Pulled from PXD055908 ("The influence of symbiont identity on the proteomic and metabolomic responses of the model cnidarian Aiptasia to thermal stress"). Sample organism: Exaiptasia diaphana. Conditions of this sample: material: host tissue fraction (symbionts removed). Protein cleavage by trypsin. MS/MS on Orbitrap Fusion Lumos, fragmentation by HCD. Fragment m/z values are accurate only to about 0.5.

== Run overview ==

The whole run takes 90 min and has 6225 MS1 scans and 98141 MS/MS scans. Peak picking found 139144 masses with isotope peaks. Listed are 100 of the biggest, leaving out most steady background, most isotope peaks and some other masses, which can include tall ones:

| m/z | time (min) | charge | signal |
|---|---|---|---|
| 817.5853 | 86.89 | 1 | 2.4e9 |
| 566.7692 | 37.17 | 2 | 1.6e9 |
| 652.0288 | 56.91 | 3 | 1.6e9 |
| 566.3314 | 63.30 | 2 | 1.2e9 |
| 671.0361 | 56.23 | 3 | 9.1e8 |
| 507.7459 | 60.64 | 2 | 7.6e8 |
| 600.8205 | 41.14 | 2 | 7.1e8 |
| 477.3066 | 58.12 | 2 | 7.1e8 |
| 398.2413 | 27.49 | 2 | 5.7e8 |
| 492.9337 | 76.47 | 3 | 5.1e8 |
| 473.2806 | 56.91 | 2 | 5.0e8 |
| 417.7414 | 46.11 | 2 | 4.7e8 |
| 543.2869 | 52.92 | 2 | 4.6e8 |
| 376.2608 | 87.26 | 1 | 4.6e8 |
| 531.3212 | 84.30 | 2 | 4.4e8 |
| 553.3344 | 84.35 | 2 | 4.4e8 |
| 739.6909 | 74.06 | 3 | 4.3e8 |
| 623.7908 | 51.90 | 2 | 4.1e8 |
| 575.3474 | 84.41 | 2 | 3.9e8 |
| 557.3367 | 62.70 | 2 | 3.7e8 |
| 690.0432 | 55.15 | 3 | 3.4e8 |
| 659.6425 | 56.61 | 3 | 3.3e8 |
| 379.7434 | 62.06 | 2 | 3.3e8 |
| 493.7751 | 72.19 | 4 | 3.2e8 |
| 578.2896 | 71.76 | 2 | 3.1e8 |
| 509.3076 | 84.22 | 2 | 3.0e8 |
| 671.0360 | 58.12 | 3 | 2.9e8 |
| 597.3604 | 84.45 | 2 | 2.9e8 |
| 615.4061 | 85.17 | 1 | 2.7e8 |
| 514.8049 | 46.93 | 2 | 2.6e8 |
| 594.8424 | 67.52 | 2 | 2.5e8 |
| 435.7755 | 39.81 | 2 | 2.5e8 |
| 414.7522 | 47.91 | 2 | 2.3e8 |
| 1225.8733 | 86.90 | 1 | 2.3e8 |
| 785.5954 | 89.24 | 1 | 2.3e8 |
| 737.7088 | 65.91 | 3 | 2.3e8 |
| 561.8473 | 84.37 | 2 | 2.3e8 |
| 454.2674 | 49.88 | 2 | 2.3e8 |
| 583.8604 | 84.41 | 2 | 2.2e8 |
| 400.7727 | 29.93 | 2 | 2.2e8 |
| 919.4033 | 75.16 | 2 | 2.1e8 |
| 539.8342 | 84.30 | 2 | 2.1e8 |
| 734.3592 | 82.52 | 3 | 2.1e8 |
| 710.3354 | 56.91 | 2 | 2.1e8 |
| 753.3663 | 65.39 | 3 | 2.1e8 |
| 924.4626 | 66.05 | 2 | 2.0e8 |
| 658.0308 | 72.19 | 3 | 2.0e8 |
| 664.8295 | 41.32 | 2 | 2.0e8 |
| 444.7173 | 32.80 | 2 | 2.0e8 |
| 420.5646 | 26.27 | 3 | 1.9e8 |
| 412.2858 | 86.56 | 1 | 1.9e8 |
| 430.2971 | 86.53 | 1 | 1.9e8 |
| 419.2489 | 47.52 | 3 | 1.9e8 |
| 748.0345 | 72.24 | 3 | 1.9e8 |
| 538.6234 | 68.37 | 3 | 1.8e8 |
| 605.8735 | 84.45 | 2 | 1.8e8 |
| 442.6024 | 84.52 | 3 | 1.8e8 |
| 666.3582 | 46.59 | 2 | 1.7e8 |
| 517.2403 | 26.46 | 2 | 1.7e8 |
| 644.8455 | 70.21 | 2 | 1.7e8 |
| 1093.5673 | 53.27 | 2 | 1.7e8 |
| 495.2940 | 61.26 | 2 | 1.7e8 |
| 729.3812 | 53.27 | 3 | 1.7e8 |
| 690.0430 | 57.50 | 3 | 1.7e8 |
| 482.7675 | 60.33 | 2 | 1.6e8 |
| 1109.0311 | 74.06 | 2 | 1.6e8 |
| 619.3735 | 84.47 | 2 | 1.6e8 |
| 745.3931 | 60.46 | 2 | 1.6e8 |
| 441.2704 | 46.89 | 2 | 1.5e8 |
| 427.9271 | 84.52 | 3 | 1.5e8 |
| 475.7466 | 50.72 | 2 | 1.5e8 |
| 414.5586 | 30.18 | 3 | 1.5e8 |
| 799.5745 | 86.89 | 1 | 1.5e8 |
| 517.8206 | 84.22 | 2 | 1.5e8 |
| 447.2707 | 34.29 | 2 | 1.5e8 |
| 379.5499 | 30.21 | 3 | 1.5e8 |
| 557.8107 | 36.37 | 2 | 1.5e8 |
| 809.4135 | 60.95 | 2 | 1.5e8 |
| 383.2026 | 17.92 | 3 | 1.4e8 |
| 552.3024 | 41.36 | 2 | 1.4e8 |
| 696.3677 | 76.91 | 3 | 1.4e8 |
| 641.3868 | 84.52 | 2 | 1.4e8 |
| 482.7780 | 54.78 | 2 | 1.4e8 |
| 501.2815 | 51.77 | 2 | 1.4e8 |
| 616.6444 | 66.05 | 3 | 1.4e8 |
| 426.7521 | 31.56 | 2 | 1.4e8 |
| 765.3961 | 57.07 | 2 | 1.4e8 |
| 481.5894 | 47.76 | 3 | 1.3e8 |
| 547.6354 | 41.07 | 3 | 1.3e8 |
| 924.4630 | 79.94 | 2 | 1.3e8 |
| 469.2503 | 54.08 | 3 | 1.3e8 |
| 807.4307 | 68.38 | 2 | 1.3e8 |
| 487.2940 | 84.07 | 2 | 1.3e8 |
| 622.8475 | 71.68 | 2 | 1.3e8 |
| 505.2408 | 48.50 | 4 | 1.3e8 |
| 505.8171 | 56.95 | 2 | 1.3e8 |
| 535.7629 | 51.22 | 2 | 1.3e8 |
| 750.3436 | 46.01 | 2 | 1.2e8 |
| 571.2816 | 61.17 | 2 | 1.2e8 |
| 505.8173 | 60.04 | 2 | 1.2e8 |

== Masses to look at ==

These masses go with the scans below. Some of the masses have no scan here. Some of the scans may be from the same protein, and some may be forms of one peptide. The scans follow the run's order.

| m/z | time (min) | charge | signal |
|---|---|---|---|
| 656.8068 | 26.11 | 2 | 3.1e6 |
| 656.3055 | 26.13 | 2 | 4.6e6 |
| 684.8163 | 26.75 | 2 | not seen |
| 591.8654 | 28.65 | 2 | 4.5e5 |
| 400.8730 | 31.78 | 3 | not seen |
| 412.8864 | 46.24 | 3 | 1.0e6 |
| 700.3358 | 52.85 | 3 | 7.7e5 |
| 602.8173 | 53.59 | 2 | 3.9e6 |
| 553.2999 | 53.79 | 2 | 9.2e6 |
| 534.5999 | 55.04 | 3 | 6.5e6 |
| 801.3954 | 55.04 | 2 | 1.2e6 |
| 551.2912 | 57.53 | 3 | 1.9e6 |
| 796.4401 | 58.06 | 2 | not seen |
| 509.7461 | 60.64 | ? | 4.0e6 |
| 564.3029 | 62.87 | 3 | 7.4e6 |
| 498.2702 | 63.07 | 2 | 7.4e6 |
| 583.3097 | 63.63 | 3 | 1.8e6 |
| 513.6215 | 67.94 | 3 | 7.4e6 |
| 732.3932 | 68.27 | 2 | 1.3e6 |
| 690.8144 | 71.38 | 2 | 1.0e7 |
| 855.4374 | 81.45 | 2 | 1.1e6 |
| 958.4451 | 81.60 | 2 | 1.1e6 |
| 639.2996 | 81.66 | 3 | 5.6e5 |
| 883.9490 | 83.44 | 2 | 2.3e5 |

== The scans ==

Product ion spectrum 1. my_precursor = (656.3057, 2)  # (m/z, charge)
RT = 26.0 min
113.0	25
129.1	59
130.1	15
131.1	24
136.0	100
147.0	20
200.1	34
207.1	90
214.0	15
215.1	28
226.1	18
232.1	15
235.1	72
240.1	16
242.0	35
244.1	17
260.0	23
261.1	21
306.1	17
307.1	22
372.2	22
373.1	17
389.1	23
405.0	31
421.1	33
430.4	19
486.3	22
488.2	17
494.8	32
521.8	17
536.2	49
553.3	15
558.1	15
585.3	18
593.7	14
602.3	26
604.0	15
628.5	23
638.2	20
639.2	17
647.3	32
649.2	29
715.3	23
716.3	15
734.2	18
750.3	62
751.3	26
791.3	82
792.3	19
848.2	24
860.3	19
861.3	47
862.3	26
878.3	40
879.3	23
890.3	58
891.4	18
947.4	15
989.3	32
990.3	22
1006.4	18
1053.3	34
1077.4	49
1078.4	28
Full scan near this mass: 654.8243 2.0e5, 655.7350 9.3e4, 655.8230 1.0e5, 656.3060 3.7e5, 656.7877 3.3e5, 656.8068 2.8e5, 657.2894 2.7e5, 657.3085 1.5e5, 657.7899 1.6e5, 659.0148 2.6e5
Marked peaks: 147.0 = y1+ +K; 307.1 = y2+ +C[Carbamidomethyl]; 421.1 = y3+ +N; 536.2 = y4+ +D; 649.2 = y5+ +L; 750.3 = y6+ +T; 878.3 = y7+ +Q; 1006.4 = y8+ +Q; 1077.4 = y9+ +A; 235.1 = b2+ +AY; 306.1 = b3+ +A; 129.1 = y1-H2O+; 207.1 = a2+; 647.3 = p-H2O++; 136.0 = imm. Y; 751.3 = y6+ isotope; 879.3 = y7+ isotope; 1078.4 = y9+ isotope
Candidates:
1) AYAQQTLDNC[Carbamidomethyl]K	confident, 99%

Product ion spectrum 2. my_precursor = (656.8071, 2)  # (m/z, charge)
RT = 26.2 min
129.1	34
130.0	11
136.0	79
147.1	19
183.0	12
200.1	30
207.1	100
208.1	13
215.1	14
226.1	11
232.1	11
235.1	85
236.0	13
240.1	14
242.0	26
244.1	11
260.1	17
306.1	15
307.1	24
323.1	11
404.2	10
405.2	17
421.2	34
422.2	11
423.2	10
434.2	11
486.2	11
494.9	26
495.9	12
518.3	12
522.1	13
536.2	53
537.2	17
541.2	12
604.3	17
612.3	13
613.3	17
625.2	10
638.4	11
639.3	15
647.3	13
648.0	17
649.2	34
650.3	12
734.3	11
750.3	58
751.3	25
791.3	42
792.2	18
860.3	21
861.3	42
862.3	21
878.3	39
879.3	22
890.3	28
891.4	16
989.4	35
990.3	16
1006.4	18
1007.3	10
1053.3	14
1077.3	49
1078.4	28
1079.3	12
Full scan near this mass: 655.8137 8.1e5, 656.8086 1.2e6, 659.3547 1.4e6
Marked peaks: 147.1 = y1+ +K; 307.1 = y2+ +C[Carbamidomethyl]; 421.2 = y3+ +N; 536.2 = y4+ +D; 649.2 = y5+ +L; 750.3 = y6+ +T; 878.3 = y7+ +Q; 1006.4 = y8+ +Q; 1077.3 = y9+ +A; 235.1 = b2+ +AY; 306.1 = b3+ +A; 434.2 = b4+ +Q; 129.1 = y1-H2O+; 404.2 = y3-NH3+; 860.3 = y7-H2O+; 861.3 = y7-NH3+; 989.4 = y8-NH3+; 207.1 = a2+; 647.3 = p-H2O++; 136.0 = imm. Y; 422.2 = y3+ isotope; 537.2 = y4+ isotope; 650.3 = y5+ isotope; 751.3 = y6+ isotope; 862.3 = y7-NH3+ isotope; 879.3 = y7+ isotope; 990.3 = y8-NH3+ isotope; 1007.3 = y8+ isotope; 1078.4 = y9+ isotope
Candidates:
1) AYAQQTLDNC[Carbamidomethyl]K as its M+1 isotope	confident, 99%

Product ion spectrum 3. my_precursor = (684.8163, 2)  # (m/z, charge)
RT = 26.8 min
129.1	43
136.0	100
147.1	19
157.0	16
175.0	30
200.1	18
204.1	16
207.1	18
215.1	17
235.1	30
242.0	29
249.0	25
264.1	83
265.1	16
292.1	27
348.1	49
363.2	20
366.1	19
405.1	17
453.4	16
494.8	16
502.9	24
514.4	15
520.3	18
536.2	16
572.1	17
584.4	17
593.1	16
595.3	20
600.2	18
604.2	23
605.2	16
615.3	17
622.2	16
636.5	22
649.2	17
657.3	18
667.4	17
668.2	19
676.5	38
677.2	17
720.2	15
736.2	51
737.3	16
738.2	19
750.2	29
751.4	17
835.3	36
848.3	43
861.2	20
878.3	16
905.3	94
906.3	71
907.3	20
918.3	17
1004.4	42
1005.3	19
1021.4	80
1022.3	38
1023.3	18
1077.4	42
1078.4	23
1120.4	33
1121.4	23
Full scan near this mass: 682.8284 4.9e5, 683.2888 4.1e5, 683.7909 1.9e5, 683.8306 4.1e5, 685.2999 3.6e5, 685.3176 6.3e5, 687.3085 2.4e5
Against scan 1, this peptide measures about 57.02 Da heavier. The peaks in common include that scan's y1+, y4+, y5+, y6+, y7+ and y9+. Moved by the same mass: that scan's b2+ to 292.1, b3+ to 363.2.
Marked peaks: 147.1 = y1+ +K; 536.2 = y4+ +DNC[Carbamidomethyl]; 649.2 = y5+ +L; 750.2 = y6+ +T; 878.3 = y7+ +Q; 1077.4 = y9+ +AQ; 129.1 = b1+ +[Carbamidomethyl]-A; 292.1 = b2+ +Y; 363.2 = b3+ +A; 720.2 = b6+ +QQT; 264.1 = a2+; 136.0 = imm. Y; 751.4 = y6+ isotope; 1078.4 = y9+ isotope
Candidates:
1) [Carbamidomethyl]-AYAQQTLDNC[Carbamidomethyl]K	possible, 60%

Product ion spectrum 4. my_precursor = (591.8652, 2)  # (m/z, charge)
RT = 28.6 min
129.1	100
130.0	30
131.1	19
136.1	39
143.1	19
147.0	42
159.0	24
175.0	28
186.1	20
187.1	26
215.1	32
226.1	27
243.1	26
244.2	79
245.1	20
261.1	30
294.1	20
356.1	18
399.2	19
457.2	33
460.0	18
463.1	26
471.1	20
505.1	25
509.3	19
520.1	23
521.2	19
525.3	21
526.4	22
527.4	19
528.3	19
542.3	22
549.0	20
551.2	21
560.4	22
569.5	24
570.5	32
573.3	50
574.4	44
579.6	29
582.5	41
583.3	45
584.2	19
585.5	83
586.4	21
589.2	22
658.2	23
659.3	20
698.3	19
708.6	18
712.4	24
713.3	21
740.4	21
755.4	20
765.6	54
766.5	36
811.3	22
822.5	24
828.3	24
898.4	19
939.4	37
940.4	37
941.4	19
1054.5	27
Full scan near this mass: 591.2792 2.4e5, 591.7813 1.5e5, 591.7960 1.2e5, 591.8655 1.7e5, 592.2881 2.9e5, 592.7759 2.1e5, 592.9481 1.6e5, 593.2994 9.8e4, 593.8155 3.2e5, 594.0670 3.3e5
Marked peaks: 147.0 = y1+ +K; 244.2 = y2+ +P; 712.4 = y6+; 811.3 = y7+ +V; 1054.5 = y9+ +DK; 471.1 = b4+; 585.5 = b5+ +N; 698.3 = b6+ +L; 129.1 = y1-H2O+; 226.1 = y2-H2O+ or b2-H2O+; 939.4 = y8+ or b8+; 582.5 = p-H2O++; 586.4 = b5+ isotope
Candidates:
1) QDKVNLKLPK	likely, 80%
2) RSRPSRAKPK	unlikely, 10%

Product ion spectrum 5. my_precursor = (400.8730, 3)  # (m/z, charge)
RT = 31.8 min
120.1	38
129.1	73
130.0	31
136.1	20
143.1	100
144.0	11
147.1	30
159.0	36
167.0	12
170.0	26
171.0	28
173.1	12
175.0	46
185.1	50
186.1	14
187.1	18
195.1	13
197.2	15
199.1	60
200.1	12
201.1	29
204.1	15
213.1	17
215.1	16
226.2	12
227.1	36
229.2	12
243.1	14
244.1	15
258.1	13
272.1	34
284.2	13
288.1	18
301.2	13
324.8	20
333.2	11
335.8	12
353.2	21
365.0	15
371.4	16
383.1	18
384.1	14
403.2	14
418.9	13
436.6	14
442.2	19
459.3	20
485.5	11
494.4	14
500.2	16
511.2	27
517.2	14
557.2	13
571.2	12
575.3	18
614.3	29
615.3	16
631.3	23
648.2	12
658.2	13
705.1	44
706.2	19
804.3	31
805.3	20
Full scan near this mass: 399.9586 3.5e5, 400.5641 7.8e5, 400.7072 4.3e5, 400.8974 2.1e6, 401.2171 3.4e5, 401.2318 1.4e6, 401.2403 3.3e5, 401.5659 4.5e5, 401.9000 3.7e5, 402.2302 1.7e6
Marked peaks: 147.1 = y1+ +K; 284.2 = y2+ +H; 199.1 = y3++ +I; 243.1 = b2+ +EL; 804.3 = b7+; 459.3 = b8++ +I; 129.1 = y1-H2O+; 353.2 = b3-H2O+; 215.1 = a2+; 120.1 = imm. F; 805.3 = b7+ isotope
Candidates:
1) ELQNFDGIHK	possible, 45%
2) ELQNFDGLHK	possible, 45%

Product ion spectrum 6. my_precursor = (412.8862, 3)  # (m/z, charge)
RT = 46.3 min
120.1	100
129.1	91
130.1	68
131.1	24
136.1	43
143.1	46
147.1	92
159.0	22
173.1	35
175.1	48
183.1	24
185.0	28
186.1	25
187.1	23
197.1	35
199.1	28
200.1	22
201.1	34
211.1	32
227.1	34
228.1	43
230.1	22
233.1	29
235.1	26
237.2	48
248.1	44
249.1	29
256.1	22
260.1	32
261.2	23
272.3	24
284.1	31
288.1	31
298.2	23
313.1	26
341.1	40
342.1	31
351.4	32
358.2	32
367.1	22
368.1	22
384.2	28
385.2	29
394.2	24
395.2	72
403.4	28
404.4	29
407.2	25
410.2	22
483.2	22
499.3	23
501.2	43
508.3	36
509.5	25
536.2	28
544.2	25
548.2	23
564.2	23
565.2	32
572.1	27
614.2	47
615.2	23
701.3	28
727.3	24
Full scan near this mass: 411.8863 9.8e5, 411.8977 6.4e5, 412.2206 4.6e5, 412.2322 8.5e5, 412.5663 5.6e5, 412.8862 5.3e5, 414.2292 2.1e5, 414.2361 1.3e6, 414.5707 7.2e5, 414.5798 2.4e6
Marked peaks: 147.1 = y1+ +K; 260.1 = y2+ +L; 536.2 = y4+ +EF; 228.1 = b2+ +AR; 341.1 = b3+ +I; 501.2 = b4+ +C[Carbamidomethyl]; 572.1 = b5+ +A; 701.3 = b6+ +E; 351.4 = b6++; 129.1 = y1-H2O+; 483.2 = b4-H2O+; 313.1 = a3+; 120.1 = imm. F
Candidates:
1) ARIC[Carbamidomethyl]AEEFLK	confident, 99%

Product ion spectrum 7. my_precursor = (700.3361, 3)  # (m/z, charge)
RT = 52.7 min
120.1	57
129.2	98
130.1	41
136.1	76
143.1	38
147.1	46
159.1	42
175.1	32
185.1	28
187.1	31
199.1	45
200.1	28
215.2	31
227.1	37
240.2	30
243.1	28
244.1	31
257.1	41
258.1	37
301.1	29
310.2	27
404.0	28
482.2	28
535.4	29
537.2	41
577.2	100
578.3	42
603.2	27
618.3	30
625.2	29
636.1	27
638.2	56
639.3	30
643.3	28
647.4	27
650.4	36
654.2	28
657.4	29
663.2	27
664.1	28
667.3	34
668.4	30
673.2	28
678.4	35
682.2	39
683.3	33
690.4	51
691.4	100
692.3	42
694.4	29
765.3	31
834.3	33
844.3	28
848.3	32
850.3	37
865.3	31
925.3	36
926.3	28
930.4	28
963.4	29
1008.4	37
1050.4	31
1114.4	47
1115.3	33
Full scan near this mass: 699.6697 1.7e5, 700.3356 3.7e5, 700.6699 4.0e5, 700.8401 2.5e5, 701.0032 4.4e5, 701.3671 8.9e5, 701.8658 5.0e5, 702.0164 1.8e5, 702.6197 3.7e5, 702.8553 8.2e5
Marked peaks: 147.1 = y1+ +K; 577.2 = y5+; 690.4 = y6+ +L; 850.3 = y7+ +C[Carbamidomethyl]; 1008.4 = y9+ +GT; 643.3 = y17+++; 301.1 = b3+ +GDQ; 537.2 = b5+ +HV; 638.2 = b6+ +T; 834.3 = b8+ +PV; 963.4 = b9+ +E; 482.2 = b9++; 625.2 = b12++ +QGT; 673.2 = y6-NH3+; 694.4 = p-H2O+++; 120.1 = imm. F; 578.3 = y5+ isotope; 639.3 = b6+ isotope
Candidates:
1) GDQHVTPVEQGTC[Carbamidomethyl]LPGFEK	confident, 99%

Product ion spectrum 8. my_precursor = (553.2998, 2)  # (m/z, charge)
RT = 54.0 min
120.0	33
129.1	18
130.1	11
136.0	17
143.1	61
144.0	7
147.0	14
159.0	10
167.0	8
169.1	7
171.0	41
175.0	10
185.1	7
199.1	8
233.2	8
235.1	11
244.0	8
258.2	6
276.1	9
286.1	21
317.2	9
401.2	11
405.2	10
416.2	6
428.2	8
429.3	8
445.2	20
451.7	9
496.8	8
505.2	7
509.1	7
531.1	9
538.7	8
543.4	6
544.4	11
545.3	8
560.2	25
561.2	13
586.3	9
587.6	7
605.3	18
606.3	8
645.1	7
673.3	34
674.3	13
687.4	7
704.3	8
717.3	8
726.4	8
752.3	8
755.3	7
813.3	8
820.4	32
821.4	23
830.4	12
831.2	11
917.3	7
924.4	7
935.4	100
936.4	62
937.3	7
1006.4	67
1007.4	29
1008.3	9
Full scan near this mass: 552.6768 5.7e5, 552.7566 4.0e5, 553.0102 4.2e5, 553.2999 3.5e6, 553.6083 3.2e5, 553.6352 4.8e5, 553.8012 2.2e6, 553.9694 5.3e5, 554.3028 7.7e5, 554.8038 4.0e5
Marked peaks: 147.0 = y1+ +K; 317.2 = y3+ +GI; 445.2 = y4+ +Q; 560.2 = y5+ +D; 673.3 = y6+ +I; 820.4 = y7+ +F; 935.4 = y8+ +D; 1006.4 = y9+ +A; 171.0 = b2+ +VA; 286.1 = b3+ +D; 428.2 = y4-NH3+; 143.1 = a2+; 258.2 = a3+; 405.2 = a4+; 544.4 = p-H2O++; 120.0 = imm. F; 674.3 = y6+ isotope; 936.4 = y8+ isotope; 1007.4 = y9+ isotope
Candidates:
1) VADFIDQGIK	confident, 99%

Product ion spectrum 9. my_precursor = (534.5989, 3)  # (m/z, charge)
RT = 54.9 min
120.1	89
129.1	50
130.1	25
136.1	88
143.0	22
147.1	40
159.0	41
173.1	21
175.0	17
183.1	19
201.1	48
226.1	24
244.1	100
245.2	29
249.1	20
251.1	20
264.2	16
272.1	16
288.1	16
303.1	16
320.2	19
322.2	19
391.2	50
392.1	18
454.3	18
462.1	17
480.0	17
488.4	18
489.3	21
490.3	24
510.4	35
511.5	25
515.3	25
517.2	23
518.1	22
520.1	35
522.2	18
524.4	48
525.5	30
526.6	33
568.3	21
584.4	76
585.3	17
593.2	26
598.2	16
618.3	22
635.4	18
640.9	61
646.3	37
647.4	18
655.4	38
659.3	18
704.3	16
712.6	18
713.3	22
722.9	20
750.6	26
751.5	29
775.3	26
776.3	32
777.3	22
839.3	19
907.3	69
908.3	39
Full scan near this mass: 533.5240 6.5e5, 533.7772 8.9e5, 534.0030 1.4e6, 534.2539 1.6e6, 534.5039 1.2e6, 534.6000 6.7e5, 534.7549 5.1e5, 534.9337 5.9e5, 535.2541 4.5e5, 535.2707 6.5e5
Marked peaks: 175.0 = y1+ +R; 462.1 = y4+ +ESA; 646.3 = y6+ +LA; 584.4 = y10++; 640.9 = y11++ +I; 159.0 = b2+ +TG; 322.2 = b3+ +Y; 713.3 = b6+ +IDY; 635.4 = b11++; 515.3 = y5-H2O+; 526.6 = y9++ or b9-H2O++; 136.1 = imm. Y; 647.4 = y6+ isotope
Candidates:
1) TGYIDYDKLAESAR	confident, 99%

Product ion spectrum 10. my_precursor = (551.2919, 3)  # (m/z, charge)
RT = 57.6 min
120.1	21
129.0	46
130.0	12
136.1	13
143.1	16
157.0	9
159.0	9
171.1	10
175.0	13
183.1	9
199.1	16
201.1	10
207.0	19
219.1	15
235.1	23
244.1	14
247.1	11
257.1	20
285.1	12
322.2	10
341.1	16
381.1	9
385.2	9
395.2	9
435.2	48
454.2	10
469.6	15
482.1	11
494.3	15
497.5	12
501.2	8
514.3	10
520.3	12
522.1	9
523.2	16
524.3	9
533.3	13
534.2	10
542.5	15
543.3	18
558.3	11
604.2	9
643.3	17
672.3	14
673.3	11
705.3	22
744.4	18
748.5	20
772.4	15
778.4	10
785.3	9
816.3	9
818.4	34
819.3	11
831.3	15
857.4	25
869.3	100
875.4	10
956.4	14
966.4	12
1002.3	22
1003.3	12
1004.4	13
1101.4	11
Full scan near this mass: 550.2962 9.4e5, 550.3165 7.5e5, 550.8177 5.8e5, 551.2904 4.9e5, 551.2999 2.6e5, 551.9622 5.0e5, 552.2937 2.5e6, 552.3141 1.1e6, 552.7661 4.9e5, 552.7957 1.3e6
Marked peaks: 175.0 = y1+ +R; 385.2 = y3+ +PL; 816.3 = y7+; 1002.3 = y8+ +W; 1101.4 = y9+ +V; 748.5 = y13++; 469.6 = b9++; 533.3 = b6-H2O+; 818.4 = b8-H2O+; 129.0 = a2+; 157.0 = b2+ or y1-H2O+; 159.0 = imm. W; 819.3 = b8-H2O+ isotope; 1003.3 = y8+ isotope
Candidates:
1) GVLSGHVWTDNTPLR	confident, 98%

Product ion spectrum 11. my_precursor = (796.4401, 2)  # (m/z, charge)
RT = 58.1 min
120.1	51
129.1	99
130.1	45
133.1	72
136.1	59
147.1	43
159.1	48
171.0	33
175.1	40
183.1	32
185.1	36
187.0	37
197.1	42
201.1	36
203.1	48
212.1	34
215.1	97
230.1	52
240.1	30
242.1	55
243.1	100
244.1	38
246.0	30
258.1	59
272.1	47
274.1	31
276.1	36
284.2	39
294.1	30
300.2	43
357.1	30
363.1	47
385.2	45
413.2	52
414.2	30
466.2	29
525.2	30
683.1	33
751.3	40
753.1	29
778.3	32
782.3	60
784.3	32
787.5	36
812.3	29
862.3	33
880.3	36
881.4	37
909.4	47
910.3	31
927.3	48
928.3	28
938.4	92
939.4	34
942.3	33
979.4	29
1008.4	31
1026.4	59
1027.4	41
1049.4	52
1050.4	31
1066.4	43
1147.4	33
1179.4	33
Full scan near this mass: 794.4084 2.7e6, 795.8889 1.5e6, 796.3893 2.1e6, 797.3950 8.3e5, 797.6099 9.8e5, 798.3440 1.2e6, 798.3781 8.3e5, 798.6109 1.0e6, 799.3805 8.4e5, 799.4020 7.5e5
Marked peaks: 147.1 = y1+ +K; 782.3 = y7+; 881.4 = y8+ +V; 938.4 = y9+ +G; 1066.4 = y10+ +Q; 171.0 = b2+ +LG; 284.2 = b3+ +L; 413.2 = b4+ +E; 787.5 = p-H2O++; 120.1 = imm. F; 939.4 = y9+ isotope
Candidates:
1) LGLEIQGVSGTDFKK	confident, 98%

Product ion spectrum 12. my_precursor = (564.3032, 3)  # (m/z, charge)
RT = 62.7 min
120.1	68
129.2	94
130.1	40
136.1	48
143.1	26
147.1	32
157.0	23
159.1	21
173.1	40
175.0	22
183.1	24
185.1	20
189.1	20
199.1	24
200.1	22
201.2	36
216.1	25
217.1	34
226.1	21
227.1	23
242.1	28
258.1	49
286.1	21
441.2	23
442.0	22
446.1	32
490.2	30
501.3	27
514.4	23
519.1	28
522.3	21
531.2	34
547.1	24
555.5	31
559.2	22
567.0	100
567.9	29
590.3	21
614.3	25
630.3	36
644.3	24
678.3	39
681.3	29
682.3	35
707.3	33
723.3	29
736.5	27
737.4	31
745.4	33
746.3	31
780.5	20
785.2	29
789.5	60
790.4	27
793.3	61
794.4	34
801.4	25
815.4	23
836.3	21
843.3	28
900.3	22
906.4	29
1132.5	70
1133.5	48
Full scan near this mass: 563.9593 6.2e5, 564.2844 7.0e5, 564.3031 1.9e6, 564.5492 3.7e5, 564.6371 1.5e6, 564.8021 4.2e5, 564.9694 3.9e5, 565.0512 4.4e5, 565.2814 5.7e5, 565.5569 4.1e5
Marked peaks: 147.1 = y1+ +K; 501.3 = y4+ +ILK; 630.3 = y5+ +E; 793.3 = y6+ +Y; 906.4 = y7+ +I; 1132.5 = y9+ +PE; 567.0 = y9++; 681.3 = y11++ +ND; 789.5 = y13++ +SE; 201.2 = b2+ +LS; 559.2 = b5+ +END; 785.2 = b7+ +PE; 531.2 = b9++ +IY; 780.5 = y13-H2O++; 183.1 = b2-H2O+; 522.3 = b9-H2O++; 173.1 = a2+; 136.1 = imm. Y; 794.4 = y6+ isotope; 1133.5 = y9+ isotope
Candidates:
1) LSENDPEIYEILKK	confident, 99%

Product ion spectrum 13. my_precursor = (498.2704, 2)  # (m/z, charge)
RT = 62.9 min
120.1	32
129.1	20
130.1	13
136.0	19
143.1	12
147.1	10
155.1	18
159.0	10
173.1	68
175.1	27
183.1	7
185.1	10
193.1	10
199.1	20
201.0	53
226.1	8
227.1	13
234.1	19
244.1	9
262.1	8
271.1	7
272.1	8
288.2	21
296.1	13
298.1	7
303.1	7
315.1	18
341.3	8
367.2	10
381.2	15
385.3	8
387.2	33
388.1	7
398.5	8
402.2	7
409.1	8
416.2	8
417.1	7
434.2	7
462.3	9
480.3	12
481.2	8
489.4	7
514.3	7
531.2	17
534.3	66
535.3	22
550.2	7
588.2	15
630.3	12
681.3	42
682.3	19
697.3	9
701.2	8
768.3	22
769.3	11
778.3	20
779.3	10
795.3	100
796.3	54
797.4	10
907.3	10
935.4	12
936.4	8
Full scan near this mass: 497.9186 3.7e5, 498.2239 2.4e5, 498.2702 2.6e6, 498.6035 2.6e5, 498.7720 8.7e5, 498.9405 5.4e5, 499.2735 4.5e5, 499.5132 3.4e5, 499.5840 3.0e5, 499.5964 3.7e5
Marked peaks: 175.1 = y1+ +R; 288.2 = y2+ +L; 387.2 = y3+ +V; 534.3 = y4+ +F; 681.3 = y5+ +F; 341.3 = y5++; 795.3 = y6+ +N; 398.5 = y6++; 201.0 = b2+ +AE; 315.1 = b3+ +N; 462.3 = b4+ +F; 271.1 = y2-NH3+; 183.1 = b2-H2O+; 298.1 = b3-NH3+; 173.1 = a2+; 434.2 = a4+; 489.4 = p-H2O++; 120.1 = imm. F; 388.1 = y3+ isotope; 535.3 = y4+ isotope; 682.3 = y5+ isotope; 796.3 = y6+ isotope
Candidates:
1) AENFFVLR	confident, 99%

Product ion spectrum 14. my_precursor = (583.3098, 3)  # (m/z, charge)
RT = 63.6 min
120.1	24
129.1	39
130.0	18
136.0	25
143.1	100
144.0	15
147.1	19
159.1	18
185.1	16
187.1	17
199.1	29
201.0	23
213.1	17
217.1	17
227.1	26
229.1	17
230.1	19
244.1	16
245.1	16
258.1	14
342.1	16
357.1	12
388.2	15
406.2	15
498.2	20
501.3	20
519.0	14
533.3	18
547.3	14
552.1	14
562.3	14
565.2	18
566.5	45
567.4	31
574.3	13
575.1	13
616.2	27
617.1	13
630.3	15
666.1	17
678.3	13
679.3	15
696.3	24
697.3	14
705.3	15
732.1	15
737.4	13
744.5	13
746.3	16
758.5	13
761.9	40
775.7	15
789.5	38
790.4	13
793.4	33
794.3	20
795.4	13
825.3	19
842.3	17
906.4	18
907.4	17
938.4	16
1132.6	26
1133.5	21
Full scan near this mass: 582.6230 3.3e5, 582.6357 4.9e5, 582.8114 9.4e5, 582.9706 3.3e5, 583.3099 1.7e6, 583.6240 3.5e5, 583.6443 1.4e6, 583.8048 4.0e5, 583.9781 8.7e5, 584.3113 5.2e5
Against scan 12, this peptide measures about 57.02 Da heavier. Recurring here: scan 12's y1+, y4+, y5+, y6+, y7+, y9+ and y13++. Shifted by that mass: scan 12's b2+ to 258.1, b5+ to 616.2, b7+ to 842.3.
Marked peaks: 147.1 = y1+ +K; 388.2 = y3+ +LK; 501.3 = y4+ +I; 630.3 = y5+ +E; 793.4 = y6+ +Y; 906.4 = y7+ +I; 1132.6 = y9+ +PE; 566.5 = y9++; 746.3 = y12++ +END; 789.5 = y13++ +S; 258.1 = b2+ +[Carbamidomethyl]-LS; 616.2 = b5+ +END; 842.3 = b7+ +PE; 129.1 = y1-H2O+; 143.1 = a1+; 230.1 = a2+; 136.0 = imm. Y; 617.1 = b5+ isotope; 794.3 = y6+ isotope; 1133.5 = y9+ isotope
Candidates:
1) [Carbamidomethyl]-LSENDPEIYEILKK	likely, 65%
2) LSE[Carbamidomethyl]NDPEIYEILKK	unlikely, 10%
3) LSEND[Carbamidomethyl]PEIYEILKK	unlikely, 10%

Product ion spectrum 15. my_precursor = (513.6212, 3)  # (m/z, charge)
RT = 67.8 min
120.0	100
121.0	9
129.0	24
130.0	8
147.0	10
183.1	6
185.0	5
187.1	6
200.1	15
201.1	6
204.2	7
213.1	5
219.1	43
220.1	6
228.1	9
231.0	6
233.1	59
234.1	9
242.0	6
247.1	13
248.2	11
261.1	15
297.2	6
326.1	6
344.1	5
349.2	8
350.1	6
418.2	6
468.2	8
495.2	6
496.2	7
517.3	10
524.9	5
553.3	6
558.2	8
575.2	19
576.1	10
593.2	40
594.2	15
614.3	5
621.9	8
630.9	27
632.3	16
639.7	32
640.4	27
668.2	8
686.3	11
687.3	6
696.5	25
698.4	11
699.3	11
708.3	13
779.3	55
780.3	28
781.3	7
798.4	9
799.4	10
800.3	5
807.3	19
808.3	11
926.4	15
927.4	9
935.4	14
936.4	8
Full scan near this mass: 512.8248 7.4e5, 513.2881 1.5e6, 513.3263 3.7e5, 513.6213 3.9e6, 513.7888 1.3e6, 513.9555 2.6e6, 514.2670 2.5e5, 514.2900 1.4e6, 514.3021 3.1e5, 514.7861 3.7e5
Marked peaks: 147.0 = y1+ +K; 349.2 = y3+ +TT; 496.2 = y4+ +F; 593.2 = y5+ +P; 297.2 = y5++; 708.3 = y6+ +D; 807.3 = y7+ +V; 935.4 = y8+ +K; 468.2 = y8++; 524.9 = y9++ +L; 639.7 = y11++ +ET; 696.5 = y12++ +L; 261.1 = b2+ +FL; 129.0 = y1-H2O+; 231.0 = y2-NH3+; 630.9 = y11-H2O++; 233.1 = a2+; 575.2 = y10++ or y5-H2O+; 120.0 = imm. F; 594.2 = y5+ isotope; 808.3 = y7+ isotope; 936.4 = y8+ isotope
Candidates:
1) FLETLKVDPFTTK	confident, 99%

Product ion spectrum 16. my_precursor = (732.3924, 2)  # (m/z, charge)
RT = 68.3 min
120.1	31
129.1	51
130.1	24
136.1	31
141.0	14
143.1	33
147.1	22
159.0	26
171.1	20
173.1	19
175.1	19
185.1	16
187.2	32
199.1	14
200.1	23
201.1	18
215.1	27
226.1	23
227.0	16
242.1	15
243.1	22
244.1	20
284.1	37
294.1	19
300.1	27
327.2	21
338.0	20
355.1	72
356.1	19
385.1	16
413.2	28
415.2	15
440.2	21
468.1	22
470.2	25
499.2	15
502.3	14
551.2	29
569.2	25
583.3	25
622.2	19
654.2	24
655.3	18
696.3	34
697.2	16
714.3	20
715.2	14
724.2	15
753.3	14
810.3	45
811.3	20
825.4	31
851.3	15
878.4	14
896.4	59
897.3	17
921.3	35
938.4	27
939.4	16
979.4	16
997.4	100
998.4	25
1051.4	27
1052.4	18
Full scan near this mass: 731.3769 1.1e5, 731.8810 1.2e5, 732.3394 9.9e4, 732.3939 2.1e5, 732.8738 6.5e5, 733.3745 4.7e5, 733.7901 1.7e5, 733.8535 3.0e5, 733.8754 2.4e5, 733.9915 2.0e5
Compared with scan 11, this peptide measures about 128.10 Da lighter. Shared peaks include that scan's b2+, b3+, b4+ and y1+. Moved by the same mass: scan 11's y8+ to 753.3 (y7+ here), y9+ to 810.3 (y8+ here), y10+ to 938.4 (y9+ here).
Marked peaks: 147.1 = y1+ +K; 294.1 = y2+ +F; 753.3 = y7+; 810.3 = y8+ +G; 938.4 = y9+ +Q; 1051.4 = y10+ +I; 171.1 = b2+ +LG; 284.1 = b3+ +L; 413.2 = b4+ +E; 143.1 = a2+; 385.1 = a4+; 654.2 = y6+ or b6+; 120.1 = imm. F; 811.3 = y8+ isotope; 939.4 = y9+ isotope; 1052.4 = y10+ isotope
Candidates:
1) LGLEIQGVSGTDFK	confident, 99%

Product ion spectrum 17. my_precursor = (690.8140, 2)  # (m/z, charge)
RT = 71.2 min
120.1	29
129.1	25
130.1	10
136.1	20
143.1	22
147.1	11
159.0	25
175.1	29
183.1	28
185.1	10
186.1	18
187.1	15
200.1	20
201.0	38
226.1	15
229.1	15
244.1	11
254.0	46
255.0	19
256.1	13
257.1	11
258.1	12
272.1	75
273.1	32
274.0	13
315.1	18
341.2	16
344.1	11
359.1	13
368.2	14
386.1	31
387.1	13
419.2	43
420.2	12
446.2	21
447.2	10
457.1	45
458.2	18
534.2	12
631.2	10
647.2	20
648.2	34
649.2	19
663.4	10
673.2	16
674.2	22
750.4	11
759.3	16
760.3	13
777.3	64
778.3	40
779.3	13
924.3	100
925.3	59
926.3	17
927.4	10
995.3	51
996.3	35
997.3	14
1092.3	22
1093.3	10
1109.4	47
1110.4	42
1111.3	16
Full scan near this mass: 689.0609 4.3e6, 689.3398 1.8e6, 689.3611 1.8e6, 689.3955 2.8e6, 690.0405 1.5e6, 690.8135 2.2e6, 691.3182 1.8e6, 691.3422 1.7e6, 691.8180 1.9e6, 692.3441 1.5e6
Marked peaks: 175.1 = y1+ +R; 272.1 = y2+ +P; 419.2 = y3+ +F; 534.2 = y4+ +D; 648.2 = y5+ +N; 777.3 = y6+ +E; 924.3 = y7+ +F; 995.3 = y8+ +A; 201.0 = b2+ +[Acetyl]-AS; 386.1 = b4+ +AN; 457.1 = b5+ +A; 631.2 = y5-NH3+; 183.1 = b2-H2O+; 368.2 = b4-H2O+; 244.1 = a3+; 254.0 = b3-H2O+ or y2-H2O+; 1109.4 = y9+ or b10+; 120.1 = imm. F; 420.2 = y3+ isotope; 458.2 = b5+ isotope; 778.3 = y6+ isotope; 925.3 = y7+ isotope; 996.3 = y8+ isotope
Candidates:
1) [Acetyl]-ASANAFENDFPR	confident, 99%

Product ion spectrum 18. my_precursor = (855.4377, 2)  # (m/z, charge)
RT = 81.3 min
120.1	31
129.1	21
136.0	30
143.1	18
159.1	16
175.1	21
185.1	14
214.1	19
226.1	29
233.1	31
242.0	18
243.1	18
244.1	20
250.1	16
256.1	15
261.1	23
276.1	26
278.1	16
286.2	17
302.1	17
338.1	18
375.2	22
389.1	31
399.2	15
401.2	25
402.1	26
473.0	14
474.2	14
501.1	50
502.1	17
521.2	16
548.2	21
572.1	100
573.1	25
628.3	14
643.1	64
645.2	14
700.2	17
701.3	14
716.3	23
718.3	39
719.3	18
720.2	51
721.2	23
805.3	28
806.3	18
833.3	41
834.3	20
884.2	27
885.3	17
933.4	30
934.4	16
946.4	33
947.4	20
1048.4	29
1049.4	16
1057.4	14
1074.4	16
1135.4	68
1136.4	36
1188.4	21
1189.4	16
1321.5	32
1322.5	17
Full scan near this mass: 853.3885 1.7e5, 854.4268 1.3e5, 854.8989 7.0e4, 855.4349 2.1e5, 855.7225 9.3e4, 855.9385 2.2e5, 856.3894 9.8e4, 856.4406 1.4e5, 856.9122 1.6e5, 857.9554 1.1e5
Marked peaks: 175.1 = y1+ +R; 276.1 = y2+ +T; 375.2 = y3+ +V; 474.2 = y4+ +V; 718.3 = y6+ +PF; 805.3 = y7+ +S; 933.4 = y8+ +Q; 1048.4 = y9+ +D; 1135.4 = y10+ +S; 1321.5 = y11+ +W; 261.1 = b2+ +LF; 389.1 = b3+ +Q; 243.1 = b2-H2O+; 645.2 = b5-NH3+; 233.1 = a2+; 120.1 = imm. F; 159.1 = imm. W; 719.3 = y6+ isotope; 806.3 = y7+ isotope; 934.4 = y8+ isotope; 1049.4 = y9+ isotope; 1136.4 = y10+ isotope; 1322.5 = y11+ isotope
Candidates:
1) LFQWSDQSPFVVTR	confident, 99%

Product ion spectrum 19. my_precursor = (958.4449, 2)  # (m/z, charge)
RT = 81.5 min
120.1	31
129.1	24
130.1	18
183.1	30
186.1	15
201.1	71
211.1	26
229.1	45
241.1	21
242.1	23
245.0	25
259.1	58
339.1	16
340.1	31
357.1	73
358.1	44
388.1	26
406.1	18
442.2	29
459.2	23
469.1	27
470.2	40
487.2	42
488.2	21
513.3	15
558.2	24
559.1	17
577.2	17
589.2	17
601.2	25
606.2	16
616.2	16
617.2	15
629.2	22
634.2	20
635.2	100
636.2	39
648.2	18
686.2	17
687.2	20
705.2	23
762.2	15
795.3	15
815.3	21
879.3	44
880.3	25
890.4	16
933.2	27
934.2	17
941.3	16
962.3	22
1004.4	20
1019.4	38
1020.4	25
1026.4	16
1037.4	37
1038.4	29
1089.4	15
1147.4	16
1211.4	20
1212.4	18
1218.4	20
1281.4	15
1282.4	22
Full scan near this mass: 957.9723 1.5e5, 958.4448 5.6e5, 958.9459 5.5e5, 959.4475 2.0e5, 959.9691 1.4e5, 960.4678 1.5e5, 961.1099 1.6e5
Marked peaks: 635.2 = y6+; 879.3 = y8+ +PM[Oxidation]; 1026.4 = y9+ +F; 1211.4 = y11+ +GK; 1282.4 = y12+ +A; 229.1 = b2+ +EV; 487.2 = b4+ +EE; 634.2 = b5+ +F; 705.2 = b6+ +A; 762.2 = b7+ +G; 890.4 = b8+ +K; 1037.4 = b9+ +F; 211.1 = b2-H2O+; 340.1 = b3-H2O+; 469.1 = b4-H2O+; 616.2 = b5-H2O+; 687.2 = b6-H2O+; 1019.4 = b9-H2O+; 201.1 = a2+; 459.2 = a4+; 606.2 = a5+ or y11++; 120.1 = imm. F; 636.2 = y6+ isotope; 880.3 = y8+ isotope; 1020.4 = b9-H2O+ isotope; 1038.4 = b9+ isotope; 1212.4 = y11+ isotope
Candidates:
1) EVEEFAGKFPM[Oxidation]PGSDIF	confident, 99%

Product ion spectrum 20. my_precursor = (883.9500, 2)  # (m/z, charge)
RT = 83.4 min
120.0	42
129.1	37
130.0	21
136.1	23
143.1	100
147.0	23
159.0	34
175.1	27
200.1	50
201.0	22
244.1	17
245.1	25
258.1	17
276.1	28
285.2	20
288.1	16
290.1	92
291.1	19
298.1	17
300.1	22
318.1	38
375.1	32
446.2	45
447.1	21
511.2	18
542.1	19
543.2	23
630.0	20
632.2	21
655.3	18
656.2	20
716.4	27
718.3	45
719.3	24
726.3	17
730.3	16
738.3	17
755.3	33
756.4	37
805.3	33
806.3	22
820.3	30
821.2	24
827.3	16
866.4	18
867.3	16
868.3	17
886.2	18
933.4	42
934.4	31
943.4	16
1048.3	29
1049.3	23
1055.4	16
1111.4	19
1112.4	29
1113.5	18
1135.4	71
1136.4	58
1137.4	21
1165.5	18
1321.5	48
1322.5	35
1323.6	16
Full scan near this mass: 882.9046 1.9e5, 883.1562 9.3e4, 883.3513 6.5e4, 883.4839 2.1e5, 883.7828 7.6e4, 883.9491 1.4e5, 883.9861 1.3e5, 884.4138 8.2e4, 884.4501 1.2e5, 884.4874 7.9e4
Relative to scan 18, the neutral mass is about 57.02 Da heavier. Recurring here: scan 18's y2+, y3+, y6+, y7+, y8+, y9+, y10+ and y11+. Shifted by that mass: that scan's b2+ to 318.1, b3+ to 446.2.
Marked peaks: 175.1 = y1+ +R; 276.1 = y2+ +T; 375.1 = y3+ +V; 718.3 = y6+ +PFV; 805.3 = y7+ +S; 933.4 = y8+ +Q; 1048.3 = y9+ +D; 1135.4 = y10+ +S; 1321.5 = y11+ +W; 318.1 = b2+ +[Carbamidomethyl]-LF; 446.2 = b3+ +Q; 632.2 = b4+ +W; 258.1 = y2-H2O+; 300.1 = b2-H2O+; 143.1 = a1+; 290.1 = a2+; 120.0 = imm. F; 159.0 = imm. W; 934.4 = y8+ isotope; 1136.4 = y10+ isotope; 1322.5 = y11+ isotope
Candidates:
1) [Carbamidomethyl]-LFQWSDQSPFVVTR	likely, 70%

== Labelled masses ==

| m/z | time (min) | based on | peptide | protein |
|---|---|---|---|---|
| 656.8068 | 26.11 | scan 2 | AYAQQTLDNC[Carbamidomethyl]K as its M+1 isotope | Serine hydroxymethyltransferase (A0A913XLG8) |
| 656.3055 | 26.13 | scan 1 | AYAQQTLDNC[Carbamidomethyl]K | Serine hydroxymethyltransferase (A0A913XLG8) |
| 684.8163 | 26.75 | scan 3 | [Carbamidomethyl]-AYAQQTLDNC[Carbamidomethyl]K (uncertain) | Serine hydroxymethyltransferase (A0A913XLG8), if the peptide is right |
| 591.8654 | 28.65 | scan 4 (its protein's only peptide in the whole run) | QDKVNLKLPK (uncertain) | Phytanoyl-CoA dioxygenase (A0A913Y757), if the peptide is right (rests on one peptide) |
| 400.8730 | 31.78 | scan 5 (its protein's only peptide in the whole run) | ELQNFDGIHK (I or L uncertain) | Uncharacterized protein (A0A913YQU2) (rests on one peptide) |
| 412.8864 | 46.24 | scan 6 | ARIC[Carbamidomethyl]AEEFLK | Actin-related protein 2/3 complex subunit 4 (A0A913WUR9) |
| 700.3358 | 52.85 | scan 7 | GDQHVTPVEQGTC[Carbamidomethyl]LPGFEK | Macrophage mannose receptor 1-like (A0A913YKT3) |
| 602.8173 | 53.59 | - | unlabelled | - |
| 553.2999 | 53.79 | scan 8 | VADFIDQGIK | Serine hydroxymethyltransferase (A0A913XLG8) |
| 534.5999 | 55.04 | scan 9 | TGYIDYDKLAESAR | Serine hydroxymethyltransferase (A0A913XLG8) |
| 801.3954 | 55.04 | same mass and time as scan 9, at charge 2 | TGYIDYDKLAESAR | Serine hydroxymethyltransferase (A0A913XLG8) |
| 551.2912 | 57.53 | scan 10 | GVLSGHVWTDNTPLR | Macrophage mannose receptor 1-like (A0A913YKT3) |
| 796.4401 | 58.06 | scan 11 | LGLEIQGVSGTDFKK | Serine hydroxymethyltransferase (A0A913XLG8) |
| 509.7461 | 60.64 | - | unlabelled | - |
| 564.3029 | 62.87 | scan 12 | LSENDPEIYEILKK | Serine hydroxymethyltransferase (A0A913XLG8) |
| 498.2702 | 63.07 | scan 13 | AENFFVLR | Actin-related protein 2/3 complex subunit 4 (A0A913WUR9) |
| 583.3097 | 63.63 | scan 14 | [Carbamidomethyl]-LSENDPEIYEILKK (site uncertain) | Serine hydroxymethyltransferase (A0A913XLG8) |
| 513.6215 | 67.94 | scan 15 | FLETLKVDPFTTK | Serine hydroxymethyltransferase (A0A913XLG8) |
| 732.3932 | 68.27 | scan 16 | LGLEIQGVSGTDFK | Serine hydroxymethyltransferase (A0A913XLG8) |
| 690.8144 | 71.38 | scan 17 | [Acetyl]-ASANAFENDFPR | Serine hydroxymethyltransferase (A0A913XLG8) |
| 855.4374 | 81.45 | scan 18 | LFQWSDQSPFVVTR | Macrophage mannose receptor 1-like (A0A913YKT3) |
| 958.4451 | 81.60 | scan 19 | EVEEFAGKFPM[Oxidation]PGSDIF | Serine hydroxymethyltransferase (A0A913XLG8) |
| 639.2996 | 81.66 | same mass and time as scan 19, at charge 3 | EVEEFAGKFPM[Oxidation]PGSDIF | Serine hydroxymethyltransferase (A0A913XLG8) |
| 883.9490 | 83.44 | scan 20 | [Carbamidomethyl]-LFQWSDQSPFVVTR (uncertain) | Macrophage mannose receptor 1-like (A0A913YKT3), if the peptide is right |

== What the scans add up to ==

- Scans 1, 2, 8, 9, 11, 12, 14, 15, 16, 17 and 19: 9 peptides of Serine hydroxymethyltransferase (A0A913XLG8). These scans cover residues 2-13, 18-31, 170-183, 317-327, 412-449 and 456-472 of its 472 residues. Scan 3 may belong here too.
- Scans 6 and 13: 2 peptides of Actin-related protein 2/3 complex subunit 4 (A0A913WUR9). These scans cover residues 98-105 and 157-166 of its 168 residues.
- Scans 7, 10 and 18: 3 peptides of Macrophage mannose receptor 1-like (A0A913YKT3). These scans cover residues 685-698, 1437-1451 and 1954-1972 of its 2598 residues. Scan 20 may belong here too.